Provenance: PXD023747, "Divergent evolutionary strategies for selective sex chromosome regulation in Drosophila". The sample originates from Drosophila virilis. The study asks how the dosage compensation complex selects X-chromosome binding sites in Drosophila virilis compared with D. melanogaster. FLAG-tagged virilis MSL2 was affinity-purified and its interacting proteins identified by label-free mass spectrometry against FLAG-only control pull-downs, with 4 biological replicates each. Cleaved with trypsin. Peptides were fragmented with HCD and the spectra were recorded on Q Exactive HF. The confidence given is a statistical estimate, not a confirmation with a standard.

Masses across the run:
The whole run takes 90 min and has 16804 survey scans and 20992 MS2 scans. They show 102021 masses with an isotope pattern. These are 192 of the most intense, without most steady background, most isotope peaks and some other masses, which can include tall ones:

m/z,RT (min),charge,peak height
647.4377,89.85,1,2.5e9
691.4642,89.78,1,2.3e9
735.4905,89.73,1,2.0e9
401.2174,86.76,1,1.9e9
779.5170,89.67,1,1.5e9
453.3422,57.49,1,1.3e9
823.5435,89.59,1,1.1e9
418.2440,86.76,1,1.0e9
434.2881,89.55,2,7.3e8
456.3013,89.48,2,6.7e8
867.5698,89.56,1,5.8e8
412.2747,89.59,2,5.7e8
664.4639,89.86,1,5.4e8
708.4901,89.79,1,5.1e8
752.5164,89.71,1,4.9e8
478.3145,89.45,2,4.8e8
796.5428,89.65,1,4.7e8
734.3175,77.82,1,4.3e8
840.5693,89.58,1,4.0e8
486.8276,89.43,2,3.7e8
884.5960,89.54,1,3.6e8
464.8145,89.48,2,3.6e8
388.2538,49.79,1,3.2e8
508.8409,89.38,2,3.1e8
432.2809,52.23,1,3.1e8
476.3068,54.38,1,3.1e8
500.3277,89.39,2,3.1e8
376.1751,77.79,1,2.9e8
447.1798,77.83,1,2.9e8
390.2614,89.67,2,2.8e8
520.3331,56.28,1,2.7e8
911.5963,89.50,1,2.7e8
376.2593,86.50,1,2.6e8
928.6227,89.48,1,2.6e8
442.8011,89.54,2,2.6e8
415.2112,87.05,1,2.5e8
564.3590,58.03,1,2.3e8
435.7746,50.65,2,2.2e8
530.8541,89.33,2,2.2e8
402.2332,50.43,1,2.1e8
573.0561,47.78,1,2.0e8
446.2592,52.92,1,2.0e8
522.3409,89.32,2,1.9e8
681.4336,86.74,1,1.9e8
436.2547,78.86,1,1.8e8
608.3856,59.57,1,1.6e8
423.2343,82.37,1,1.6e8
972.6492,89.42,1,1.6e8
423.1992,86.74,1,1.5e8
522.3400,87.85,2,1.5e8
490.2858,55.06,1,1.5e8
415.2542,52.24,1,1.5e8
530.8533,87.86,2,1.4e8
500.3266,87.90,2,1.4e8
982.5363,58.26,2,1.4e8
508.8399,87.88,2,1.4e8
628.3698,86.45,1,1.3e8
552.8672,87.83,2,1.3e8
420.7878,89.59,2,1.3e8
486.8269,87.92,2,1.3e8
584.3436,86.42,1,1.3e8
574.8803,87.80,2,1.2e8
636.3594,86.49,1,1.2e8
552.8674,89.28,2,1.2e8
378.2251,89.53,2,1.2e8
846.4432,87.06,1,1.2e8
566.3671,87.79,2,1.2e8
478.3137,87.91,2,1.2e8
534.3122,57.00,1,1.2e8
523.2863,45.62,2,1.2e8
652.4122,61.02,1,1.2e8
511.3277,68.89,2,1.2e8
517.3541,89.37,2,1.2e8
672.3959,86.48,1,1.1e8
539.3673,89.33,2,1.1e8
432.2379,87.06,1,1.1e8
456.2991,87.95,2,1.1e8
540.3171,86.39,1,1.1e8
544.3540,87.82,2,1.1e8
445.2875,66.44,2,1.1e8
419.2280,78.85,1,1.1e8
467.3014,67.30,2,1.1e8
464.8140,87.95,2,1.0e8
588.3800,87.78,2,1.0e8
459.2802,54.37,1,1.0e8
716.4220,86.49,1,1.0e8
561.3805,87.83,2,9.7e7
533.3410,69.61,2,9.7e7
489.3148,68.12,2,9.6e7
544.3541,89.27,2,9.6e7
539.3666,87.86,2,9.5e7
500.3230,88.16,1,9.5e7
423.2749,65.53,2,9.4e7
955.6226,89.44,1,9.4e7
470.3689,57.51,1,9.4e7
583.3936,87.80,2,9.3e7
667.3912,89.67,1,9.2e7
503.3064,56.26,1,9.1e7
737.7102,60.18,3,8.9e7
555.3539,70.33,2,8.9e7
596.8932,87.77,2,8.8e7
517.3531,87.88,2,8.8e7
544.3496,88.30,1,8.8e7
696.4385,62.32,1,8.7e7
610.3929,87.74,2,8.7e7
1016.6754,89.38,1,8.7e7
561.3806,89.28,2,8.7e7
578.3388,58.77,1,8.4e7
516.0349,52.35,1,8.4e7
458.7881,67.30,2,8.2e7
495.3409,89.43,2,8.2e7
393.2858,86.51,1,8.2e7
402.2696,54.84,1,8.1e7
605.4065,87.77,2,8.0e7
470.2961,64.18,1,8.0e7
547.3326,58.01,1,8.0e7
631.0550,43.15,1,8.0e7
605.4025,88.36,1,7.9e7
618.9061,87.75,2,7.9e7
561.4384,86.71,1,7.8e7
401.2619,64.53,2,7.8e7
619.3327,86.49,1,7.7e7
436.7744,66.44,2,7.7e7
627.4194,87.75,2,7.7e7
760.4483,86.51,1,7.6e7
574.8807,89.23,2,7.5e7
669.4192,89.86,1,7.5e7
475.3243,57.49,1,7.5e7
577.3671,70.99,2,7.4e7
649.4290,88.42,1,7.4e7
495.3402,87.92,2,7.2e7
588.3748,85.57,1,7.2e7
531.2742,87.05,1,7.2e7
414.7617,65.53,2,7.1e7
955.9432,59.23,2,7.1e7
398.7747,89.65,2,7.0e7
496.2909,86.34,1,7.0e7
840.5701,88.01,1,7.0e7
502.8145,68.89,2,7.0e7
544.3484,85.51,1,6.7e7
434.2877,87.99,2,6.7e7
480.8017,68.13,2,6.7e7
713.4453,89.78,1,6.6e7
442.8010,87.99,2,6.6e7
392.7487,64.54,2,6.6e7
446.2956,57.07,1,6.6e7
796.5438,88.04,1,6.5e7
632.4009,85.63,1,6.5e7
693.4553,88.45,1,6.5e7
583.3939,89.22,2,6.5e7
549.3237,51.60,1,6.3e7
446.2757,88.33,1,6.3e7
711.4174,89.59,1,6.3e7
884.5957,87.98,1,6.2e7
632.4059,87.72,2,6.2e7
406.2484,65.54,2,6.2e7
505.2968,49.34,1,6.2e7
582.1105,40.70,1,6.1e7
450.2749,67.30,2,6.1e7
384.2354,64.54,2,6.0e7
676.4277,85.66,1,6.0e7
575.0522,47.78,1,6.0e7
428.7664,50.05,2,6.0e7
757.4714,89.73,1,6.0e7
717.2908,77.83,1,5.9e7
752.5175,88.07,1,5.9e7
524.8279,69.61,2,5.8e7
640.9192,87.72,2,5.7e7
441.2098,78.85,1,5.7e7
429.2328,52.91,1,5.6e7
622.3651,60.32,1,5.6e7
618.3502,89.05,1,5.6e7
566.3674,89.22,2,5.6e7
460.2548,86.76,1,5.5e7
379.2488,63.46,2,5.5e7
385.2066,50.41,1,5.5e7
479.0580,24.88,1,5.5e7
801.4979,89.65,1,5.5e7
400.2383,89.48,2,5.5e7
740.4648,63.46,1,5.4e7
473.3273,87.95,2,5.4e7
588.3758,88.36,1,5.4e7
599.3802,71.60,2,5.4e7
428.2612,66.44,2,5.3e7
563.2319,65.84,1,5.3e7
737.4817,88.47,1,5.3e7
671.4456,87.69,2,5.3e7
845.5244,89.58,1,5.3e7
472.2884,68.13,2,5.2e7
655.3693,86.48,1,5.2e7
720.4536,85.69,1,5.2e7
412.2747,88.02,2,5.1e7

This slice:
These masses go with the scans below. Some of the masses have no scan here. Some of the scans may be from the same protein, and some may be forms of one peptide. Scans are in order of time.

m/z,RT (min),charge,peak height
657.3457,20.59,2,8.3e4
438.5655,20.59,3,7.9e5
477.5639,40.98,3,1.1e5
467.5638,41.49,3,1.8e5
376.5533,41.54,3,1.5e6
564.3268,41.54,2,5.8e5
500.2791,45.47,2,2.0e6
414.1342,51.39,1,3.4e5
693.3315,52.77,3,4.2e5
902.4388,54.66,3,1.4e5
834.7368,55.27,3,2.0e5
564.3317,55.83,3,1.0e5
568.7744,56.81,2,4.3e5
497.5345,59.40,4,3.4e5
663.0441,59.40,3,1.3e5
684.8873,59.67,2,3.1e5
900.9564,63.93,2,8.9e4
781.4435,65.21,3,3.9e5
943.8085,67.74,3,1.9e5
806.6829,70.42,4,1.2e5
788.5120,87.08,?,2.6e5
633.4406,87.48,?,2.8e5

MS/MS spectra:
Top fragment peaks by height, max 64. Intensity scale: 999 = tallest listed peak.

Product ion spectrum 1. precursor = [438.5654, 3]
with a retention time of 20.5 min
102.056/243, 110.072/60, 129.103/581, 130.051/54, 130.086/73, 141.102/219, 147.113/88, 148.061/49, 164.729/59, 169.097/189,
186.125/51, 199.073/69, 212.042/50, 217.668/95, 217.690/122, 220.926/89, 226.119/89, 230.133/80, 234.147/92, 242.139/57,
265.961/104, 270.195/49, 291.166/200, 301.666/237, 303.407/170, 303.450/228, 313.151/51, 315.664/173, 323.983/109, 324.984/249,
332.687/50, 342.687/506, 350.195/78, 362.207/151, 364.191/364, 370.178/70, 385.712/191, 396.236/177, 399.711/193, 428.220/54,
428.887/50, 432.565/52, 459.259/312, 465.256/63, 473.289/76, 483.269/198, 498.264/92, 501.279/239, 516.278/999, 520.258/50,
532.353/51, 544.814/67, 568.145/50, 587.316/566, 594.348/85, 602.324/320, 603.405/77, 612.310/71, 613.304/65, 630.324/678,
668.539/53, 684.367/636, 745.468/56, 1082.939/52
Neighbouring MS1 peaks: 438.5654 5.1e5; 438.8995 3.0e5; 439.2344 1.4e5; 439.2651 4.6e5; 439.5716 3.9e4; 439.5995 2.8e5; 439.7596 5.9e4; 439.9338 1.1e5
Candidates, best first:
  RKSEEPAGPAGSK: 99%
From: Heterochromatin protein 1 (HP1A, P29227)
Fragment ions:
ion	m/z
Imm-E	102.056
y1-H2O	129.103
y1-NH3	130.086
int. PA-CO	141.102
y1	147.113
int. PA	169.097
int. PAG	226.119
y5^2	230.133
y2	234.147
b4-H2O^2	242.139
y3	291.166
int. PAGS	313.151
b5^2	315.664
y8^2	342.687
y4	362.207
b6^2	364.191
b7^2	399.711
b8^2	428.220
precursor-H2O^3	432.565
y5	459.259
b4-H2O	483.269
y6-H2O	498.264
b4	501.279
y6	516.278
y7	587.316
a5	602.324
b5-H2O	612.310
b5-NH3	613.304
b5	630.324
y8	684.367

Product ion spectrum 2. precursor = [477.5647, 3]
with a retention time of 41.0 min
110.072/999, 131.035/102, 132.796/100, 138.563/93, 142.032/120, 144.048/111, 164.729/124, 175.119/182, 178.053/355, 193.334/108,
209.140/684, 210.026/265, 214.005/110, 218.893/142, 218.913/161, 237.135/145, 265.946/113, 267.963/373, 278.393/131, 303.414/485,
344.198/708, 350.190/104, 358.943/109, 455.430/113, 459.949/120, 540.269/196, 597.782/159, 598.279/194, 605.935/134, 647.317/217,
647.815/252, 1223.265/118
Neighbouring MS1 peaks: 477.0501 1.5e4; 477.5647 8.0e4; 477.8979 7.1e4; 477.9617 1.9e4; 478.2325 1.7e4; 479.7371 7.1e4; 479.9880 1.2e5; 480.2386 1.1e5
Candidates, best first:
  HVDYNDVGARER: 90%
From: Uncharacterized protein, isoform A (Dvir\GJ17920, B4MDX0)
Fragment ions:
ion	m/z
Imm-H	110.072
y1	175.119
a2	209.140
b2	237.135
y6^2	344.198
y9^2	540.269
y10^2	597.782
y10^2 iso1	598.279
y11^2	647.317
y11^2 iso1	647.815

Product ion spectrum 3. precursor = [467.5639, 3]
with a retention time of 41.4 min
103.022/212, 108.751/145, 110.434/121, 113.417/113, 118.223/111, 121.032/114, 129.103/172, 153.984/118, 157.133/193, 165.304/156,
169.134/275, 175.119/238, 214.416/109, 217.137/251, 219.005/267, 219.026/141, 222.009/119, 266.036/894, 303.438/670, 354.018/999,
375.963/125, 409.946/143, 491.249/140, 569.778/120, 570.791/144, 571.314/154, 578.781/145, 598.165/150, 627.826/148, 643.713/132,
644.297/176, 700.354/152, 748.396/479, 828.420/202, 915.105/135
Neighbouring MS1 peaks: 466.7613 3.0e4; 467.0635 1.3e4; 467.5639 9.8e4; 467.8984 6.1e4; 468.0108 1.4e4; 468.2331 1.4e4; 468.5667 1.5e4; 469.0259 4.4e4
Candidates, best first:
  IMEQAQEHMKR: 95%
From: RRM domain-containing protein (Dvir\GJ21111, B4LMM0)
Fragment ions:
ion	m/z
y1	175.119
a2	217.137
y9-H2O^2	569.778
y4	571.314
y9^2	578.781
y10^2	644.297
y5	700.354
y6	828.420

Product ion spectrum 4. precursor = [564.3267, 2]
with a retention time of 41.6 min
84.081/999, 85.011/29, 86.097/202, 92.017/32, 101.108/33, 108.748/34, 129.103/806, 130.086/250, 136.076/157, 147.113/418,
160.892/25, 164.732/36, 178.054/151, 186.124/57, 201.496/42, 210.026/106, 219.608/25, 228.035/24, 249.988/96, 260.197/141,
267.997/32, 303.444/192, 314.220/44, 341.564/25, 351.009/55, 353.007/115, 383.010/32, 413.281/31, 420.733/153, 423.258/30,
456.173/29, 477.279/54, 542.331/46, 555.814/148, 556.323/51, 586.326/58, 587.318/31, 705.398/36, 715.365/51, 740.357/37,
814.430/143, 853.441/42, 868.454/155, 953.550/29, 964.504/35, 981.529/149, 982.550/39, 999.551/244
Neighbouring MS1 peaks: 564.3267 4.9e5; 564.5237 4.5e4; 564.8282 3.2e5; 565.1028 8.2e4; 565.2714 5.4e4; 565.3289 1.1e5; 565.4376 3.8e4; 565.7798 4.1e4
Candidates, best first:
  KGKVEYYLK: 99%
From: Heterochromatin protein 1 (HP1A, P29227)
Fragment ions:
ion	m/z
Imm-K-NH3	84.081
Imm-L/I	86.097
a1	101.108
y1-H2O	129.103
y1-NH3	130.086
Imm-Y	136.076
y1	147.113
b2	186.124
y2	260.197
b3	314.220
b4	413.281
y3	423.258
b5	542.331
precursor-NH3^2	555.814
y4	586.326
b6	705.398
y5	715.365
y6	814.430
b7	868.454
a8	953.550
b8-NH3	964.504
b8	981.529
y8	999.551

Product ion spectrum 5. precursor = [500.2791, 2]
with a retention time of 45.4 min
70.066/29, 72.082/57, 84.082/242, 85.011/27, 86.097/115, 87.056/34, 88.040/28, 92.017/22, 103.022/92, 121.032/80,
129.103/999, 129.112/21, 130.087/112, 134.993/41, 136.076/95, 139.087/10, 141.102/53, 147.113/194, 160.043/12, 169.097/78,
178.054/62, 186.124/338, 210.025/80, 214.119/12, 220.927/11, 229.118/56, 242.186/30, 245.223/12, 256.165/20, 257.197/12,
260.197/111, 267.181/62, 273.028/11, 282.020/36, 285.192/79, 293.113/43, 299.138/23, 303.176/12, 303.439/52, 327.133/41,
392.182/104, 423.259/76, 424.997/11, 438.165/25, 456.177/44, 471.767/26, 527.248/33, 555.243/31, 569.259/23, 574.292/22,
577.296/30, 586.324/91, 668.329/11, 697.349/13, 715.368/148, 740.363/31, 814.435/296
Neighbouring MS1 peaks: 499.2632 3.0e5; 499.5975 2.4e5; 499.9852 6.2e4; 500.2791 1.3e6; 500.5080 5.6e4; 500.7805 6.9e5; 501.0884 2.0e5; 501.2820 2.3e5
Compared with scan 4, the neutral mass is about 128.10 Da lighter. Recurring here: scan 4's y1, y2, y3, y4, y5 and y6. Shifted by that mass: that scan's b3 to 186.124 (b2 here), b4 to 285.192 (b3 here), b6 to 577.296 (b5 here), b7 to 740.363 (b6 here).
Candidates, best first:
  GKVEYYLK: 99%
From: Heterochromatin protein 1 (HP1A, P29227)
Fragment ions:
ion	m/z
Imm-V	72.082
Imm-K-NH3	84.082
Imm-L/I	86.097
y1-H2O	129.103
y1-NH3	130.087
Imm-Y	136.076
y1	147.113
b2-NH3	169.097
b2	186.124
int. VE	229.118
y2-H2O	242.186
a3	257.197
y2	260.197
b3-H2O	267.181
b3	285.192
int. EY	293.113
int. YY-CO	299.138
int. YY	327.133
int. VEY	392.182
y3	423.259
int. EYY-H2O	438.165
int. EYY	456.177
y7^2	471.767
int. VEYY	555.243
int. EYYL	569.259
b5	577.296
y4	586.324
y5	715.368
b6	740.363
y6	814.435

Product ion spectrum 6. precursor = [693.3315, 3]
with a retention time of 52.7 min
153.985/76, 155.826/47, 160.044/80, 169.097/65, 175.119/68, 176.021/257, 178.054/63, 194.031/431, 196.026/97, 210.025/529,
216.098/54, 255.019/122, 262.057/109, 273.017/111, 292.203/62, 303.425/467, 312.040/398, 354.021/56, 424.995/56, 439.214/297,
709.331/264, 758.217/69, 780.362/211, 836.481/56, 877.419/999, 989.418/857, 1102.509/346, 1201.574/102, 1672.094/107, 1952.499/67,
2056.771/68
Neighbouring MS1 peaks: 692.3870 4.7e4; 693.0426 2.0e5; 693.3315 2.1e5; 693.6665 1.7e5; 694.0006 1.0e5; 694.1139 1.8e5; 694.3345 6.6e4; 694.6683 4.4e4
Candidates, best first:
  RVESEDTGDIVPAGGTGFDR: 90%
From: Heterochromatin protein 1 (HP1A, P29227)
Fragment ions:
ion	m/z
int. PA	169.097
y1	175.119
int. GGT	216.098
y9^2	439.214
y7	709.331
y8	780.362
y9	877.419
b9	989.418
b10	1102.509
b11	1201.574

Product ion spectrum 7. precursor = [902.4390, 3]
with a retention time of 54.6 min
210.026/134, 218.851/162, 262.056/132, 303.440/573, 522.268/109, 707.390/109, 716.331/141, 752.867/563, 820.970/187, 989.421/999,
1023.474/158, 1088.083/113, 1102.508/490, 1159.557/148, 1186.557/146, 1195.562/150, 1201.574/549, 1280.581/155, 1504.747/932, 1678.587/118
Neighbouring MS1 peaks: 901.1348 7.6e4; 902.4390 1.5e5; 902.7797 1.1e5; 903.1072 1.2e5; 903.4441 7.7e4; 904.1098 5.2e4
Compared with scan 6, the neutral mass is about 627.32 Da heavier. The peaks in common include that scan's b9, b10 and b11. Shifted by that mass: that scan's y9 to 1504.747 (y15 here).
Candidates, best first:
  RVESEDTGDIVPAGGTGFDRGLEAEK: 60%
From: Heterochromatin protein 1 (HP1A, P29227), if the peptide is right
Fragment ions:
ion	m/z
b6	716.331
b9	989.421
b10	1102.508
b11	1201.574
y15	1504.747

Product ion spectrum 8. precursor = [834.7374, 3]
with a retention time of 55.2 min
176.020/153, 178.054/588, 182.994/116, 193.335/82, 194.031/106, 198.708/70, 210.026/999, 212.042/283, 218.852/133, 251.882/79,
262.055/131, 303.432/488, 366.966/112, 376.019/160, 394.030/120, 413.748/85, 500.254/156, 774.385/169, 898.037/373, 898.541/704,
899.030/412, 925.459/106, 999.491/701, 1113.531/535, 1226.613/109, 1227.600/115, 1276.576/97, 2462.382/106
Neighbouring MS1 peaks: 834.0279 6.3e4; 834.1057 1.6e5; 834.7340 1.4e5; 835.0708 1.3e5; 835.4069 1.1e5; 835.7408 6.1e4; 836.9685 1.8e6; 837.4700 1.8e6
Candidates, best first:
  VVHPSFGSNMGIYNPQTNQQQR: 60%
From: Uncharacterized protein, isoform A (Dvir\GJ17920, B4MDX0), if the peptide is right
Fragment ions:
ion	m/z
y8^2	500.254
y6	774.385
b9	925.459
y8	999.491
b11	1113.531
b12	1226.613

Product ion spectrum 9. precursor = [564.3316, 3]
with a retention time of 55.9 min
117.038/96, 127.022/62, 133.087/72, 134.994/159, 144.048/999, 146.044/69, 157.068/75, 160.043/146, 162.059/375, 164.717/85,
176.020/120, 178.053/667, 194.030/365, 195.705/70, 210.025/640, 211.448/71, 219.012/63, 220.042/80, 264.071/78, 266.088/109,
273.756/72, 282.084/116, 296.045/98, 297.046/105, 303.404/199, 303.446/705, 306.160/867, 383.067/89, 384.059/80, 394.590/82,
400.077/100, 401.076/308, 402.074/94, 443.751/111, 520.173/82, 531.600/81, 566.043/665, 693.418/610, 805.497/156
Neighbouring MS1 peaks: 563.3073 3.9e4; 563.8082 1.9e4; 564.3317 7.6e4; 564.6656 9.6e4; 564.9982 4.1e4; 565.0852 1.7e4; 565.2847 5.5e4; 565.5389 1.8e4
Candidates, best first:
  LPVRPIEVRPIDMR: 45%
From: Uncharacterized protein, isoform A (Dvir\GJ17920, B4MDX0), if the peptide is right
Fragment ions:
ion	m/z
y2	306.160
y7^2	443.751
b12^2	693.418
b7	805.497

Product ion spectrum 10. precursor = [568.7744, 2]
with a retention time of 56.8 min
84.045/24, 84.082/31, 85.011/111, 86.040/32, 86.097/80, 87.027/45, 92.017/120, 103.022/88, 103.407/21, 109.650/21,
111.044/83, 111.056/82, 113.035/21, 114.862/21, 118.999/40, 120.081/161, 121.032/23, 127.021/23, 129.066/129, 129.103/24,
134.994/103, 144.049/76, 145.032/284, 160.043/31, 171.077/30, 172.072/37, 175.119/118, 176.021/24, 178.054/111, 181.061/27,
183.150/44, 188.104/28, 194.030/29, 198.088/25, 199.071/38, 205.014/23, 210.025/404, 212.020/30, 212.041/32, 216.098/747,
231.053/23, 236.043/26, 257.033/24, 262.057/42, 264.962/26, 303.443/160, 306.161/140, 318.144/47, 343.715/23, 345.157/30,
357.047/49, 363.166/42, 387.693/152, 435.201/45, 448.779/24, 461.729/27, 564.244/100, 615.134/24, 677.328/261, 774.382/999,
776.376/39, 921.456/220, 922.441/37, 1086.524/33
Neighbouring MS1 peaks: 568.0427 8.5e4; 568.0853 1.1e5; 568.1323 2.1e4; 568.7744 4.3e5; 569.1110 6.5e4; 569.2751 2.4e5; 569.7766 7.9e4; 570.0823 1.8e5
Candidates, best first:
  TNFPLEEMR: 99%
From: Uncharacterized protein, isoform A (Dvir\GJ17920, B4MDX0)
Fragment ions:
ion	m/z
Imm-E-H2O	84.045
Imm-L/I	86.097
Imm-F	120.081
y1	175.119
a2	188.104
b2-H2O	198.088
b2-NH3	199.071
b2	216.098
y2	306.161
b3-H2O	345.157
b3	363.166
y6^2	387.693
y3	435.201
y4	564.244
y5	677.328
y6	774.382
y7	921.456

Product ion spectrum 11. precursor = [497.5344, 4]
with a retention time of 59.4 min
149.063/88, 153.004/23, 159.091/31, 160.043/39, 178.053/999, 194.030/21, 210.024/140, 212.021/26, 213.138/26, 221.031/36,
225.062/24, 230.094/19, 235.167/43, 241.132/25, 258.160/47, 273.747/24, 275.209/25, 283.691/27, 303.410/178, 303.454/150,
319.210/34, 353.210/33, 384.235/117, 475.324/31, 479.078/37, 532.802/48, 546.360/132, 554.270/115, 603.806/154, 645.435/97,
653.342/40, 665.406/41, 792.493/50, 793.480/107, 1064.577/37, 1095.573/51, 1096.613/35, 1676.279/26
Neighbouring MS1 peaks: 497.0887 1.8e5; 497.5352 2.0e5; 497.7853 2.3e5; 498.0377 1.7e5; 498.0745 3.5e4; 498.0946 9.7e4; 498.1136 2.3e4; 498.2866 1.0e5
Candidates, best first:
  LNRLPAAGVGDMFVATVKK: 99%
From: Large ribosomal subunit protein uL14 (Dvir\GJ22396, B4LMW0)
Fragment ions:
ion	m/z
y2	275.209
b3	384.235
y4	475.324
b11^2	532.802
y5	546.360
y6	645.435
y13-NH3^2	653.342
b6	665.406
y7	792.493
b8	793.480
b11	1064.577
y10	1095.573

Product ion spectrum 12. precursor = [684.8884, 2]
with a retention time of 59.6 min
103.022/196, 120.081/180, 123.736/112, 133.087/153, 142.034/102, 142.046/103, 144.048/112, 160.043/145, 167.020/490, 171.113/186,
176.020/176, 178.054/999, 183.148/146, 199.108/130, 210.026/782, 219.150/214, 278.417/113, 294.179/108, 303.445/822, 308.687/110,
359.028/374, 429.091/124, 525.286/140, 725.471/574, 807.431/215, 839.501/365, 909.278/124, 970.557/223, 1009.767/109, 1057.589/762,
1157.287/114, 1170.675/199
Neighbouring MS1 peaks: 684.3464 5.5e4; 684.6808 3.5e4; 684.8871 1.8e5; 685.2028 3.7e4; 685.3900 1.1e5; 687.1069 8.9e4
Candidates, best first:
  TPISMNPQVIIR: 90%
From: Uncharacterized protein, isoform A (Dvir\GJ17920, B4MDX0)
Fragment ions:
ion	m/z
a2	171.113
b2	199.108
b3-H2O	294.179
y6	725.471
y8	970.557
y9	1057.589
y10	1170.675

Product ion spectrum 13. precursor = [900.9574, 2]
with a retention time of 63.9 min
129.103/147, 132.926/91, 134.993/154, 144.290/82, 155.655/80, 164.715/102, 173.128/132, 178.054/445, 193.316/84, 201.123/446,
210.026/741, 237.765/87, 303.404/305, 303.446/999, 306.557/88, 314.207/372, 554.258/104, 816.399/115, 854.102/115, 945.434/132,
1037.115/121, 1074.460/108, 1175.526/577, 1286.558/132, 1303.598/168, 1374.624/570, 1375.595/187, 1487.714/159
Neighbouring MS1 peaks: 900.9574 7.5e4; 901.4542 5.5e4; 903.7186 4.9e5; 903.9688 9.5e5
Candidates, best first:
  SLLLAQTEEYVEYSR: 99%
From: Pre-mRNA-splicing factor SLU7 (Dvir\GJ26298, A0A0Q9WRZ7)
Fragment ions:
ion	m/z
a2	173.128
b2	201.123
b3	314.207
y4	554.258
y6	816.399
y7	945.434
y8	1074.460
y9	1175.526
y10-NH3	1286.558
y10	1303.598
y11	1374.624
y12	1487.714

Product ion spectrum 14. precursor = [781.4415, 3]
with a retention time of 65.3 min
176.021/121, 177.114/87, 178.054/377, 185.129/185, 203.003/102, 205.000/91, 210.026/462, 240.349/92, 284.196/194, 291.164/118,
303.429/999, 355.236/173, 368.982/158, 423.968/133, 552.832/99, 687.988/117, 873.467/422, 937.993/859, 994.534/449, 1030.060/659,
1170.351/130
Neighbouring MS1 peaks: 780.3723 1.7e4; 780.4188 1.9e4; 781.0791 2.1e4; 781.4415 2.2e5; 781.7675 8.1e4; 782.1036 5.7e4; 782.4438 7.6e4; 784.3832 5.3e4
Candidates, best first:
  AIVAIENASDVFVISSRPIGQR: 60%
From: Small ribosomal subunit protein uS2 (sta, B4MB32), if the peptide is right
Fragment ions:
ion	m/z
b2	185.129
b3	284.196
b4	355.236
y16^2	873.467
y17^2	937.993
y18^2	994.534
y19^2	1030.060

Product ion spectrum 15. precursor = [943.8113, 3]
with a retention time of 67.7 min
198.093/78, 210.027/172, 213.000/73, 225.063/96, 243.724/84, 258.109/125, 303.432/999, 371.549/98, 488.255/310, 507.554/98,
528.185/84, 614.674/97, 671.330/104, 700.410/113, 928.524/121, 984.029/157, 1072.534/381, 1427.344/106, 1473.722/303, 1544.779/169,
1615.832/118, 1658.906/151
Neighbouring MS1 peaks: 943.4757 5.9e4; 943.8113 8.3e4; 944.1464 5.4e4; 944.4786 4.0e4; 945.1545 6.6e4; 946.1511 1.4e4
Candidates, best first:
  AVAGEASVPFFHAAGPEFDEVLVGQGAR via the M+1 peak: 90%
From: Uncharacterized protein, isoform A (Dvir\GJ19952, B4LMW9)
Fragment ions:
ion	m/z
int. AGE	258.109
y5	488.255
int. PFFHAA	671.330
y7	700.410
y9	928.524
y20^2	1072.534
y14	1473.722
y15	1544.779
y16	1615.832

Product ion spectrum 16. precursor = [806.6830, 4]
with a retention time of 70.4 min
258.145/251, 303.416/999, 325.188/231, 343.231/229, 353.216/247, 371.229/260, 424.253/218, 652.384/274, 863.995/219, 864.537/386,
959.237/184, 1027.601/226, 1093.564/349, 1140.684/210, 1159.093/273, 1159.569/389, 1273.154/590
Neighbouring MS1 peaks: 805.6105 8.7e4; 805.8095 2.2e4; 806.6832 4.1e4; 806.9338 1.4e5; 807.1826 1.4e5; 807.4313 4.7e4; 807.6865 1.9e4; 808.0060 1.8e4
Candidates, best first:
  ISLGLPVGAVMNC(+57.02)ADNTGAKNLYVIAVHGIR: 60%
From: Large ribosomal subunit protein uL14 (Dvir\GJ22396, B4LMW0), if the peptide is right
Fragment ions:
ion	m/z
int. SLG	258.145
int. PVGA	325.188
a4	343.231
b4-H2O	353.216
b4	371.229
y8-NH3^2	424.253
y6	652.384
y8	864.537
y9	1027.601
y20^2	1093.564
y10	1140.684
y21^2	1159.093

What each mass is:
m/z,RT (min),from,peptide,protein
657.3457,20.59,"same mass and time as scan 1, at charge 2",RKSEEPAGPAGSK,HP1A
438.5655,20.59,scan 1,RKSEEPAGPAGSK,HP1A
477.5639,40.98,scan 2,HVDYNDVGARER,"Uncharacterized protein, isoform A (B4MDX0)"
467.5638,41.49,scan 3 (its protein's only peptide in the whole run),IMEQAQEHMKR,RRM domain-containing protein (B4LMM0) (rests on one peptide)
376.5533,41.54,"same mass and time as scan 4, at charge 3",KGKVEYYLK,HP1A
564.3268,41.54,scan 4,KGKVEYYLK,HP1A
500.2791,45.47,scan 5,GKVEYYLK,HP1A
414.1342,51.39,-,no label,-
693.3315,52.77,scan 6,RVESEDTGDIVPAGGTGFDR,HP1A
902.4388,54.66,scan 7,RVESEDTGDIVPAGGTGFDRGLEAEK (uncertain),"HP1A, if the peptide is right"
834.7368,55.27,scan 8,VVHPSFGSNMGIYNPQTNQQQR (uncertain),"Uncharacterized protein, isoform A (B4MDX0), if the peptide is right"
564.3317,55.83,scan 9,LPVRPIEVRPIDMR (only a guess),"Uncharacterized protein, isoform A (B4MDX0), if the peptide is right"
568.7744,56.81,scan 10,TNFPLEEMR,"Uncharacterized protein, isoform A (B4MDX0)"
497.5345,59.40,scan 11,LNRLPAAGVGDMFVATVKK,Large ribosomal subunit protein uL14 (B4LMW0)
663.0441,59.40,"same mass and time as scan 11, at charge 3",LNRLPAAGVGDMFVATVKK,Large ribosomal subunit protein uL14 (B4LMW0)
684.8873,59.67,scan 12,TPISMNPQVIIR,"Uncharacterized protein, isoform A (B4MDX0)"
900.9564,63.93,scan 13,SLLLAQTEEYVEYSR,Pre-mRNA-splicing factor SLU7 (A0A0Q9WRZ7)
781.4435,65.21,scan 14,AIVAIENASDVFVISSRPIGQR (uncertain),"sta, if the peptide is right"
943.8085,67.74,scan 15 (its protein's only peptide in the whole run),AVAGEASVPFFHAAGPEFDEVLVGQGAR via the M+1 peak,"Uncharacterized protein, isoform A (B4LMW9) (rests on one peptide)"
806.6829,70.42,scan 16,ISLGLPVGAVMNC(+57.02)ADNTGAKNLYVIAVHGIR (uncertain),"Large ribosomal subunit protein uL14 (B4LMW0), if the peptide is right"
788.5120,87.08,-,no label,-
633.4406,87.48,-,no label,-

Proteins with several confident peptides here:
- Scans 1, 4, 5 and 6: 4 peptides of Heterochromatin protein 1 (HP1A, P29227). These scans cover residues 36-44, 118-130 and 133-152 of its 213 residues. Scan 7 may belong here too.
- Scans 2, 10 and 12: 3 peptides of Uncharacterized protein, isoform A (Dvir\GJ17920, B4MDX0). These scans cover residues 419-430, 1030-1041 and 1094-1102 of its 1106 residues. Scans 8 and 9 may belong here too.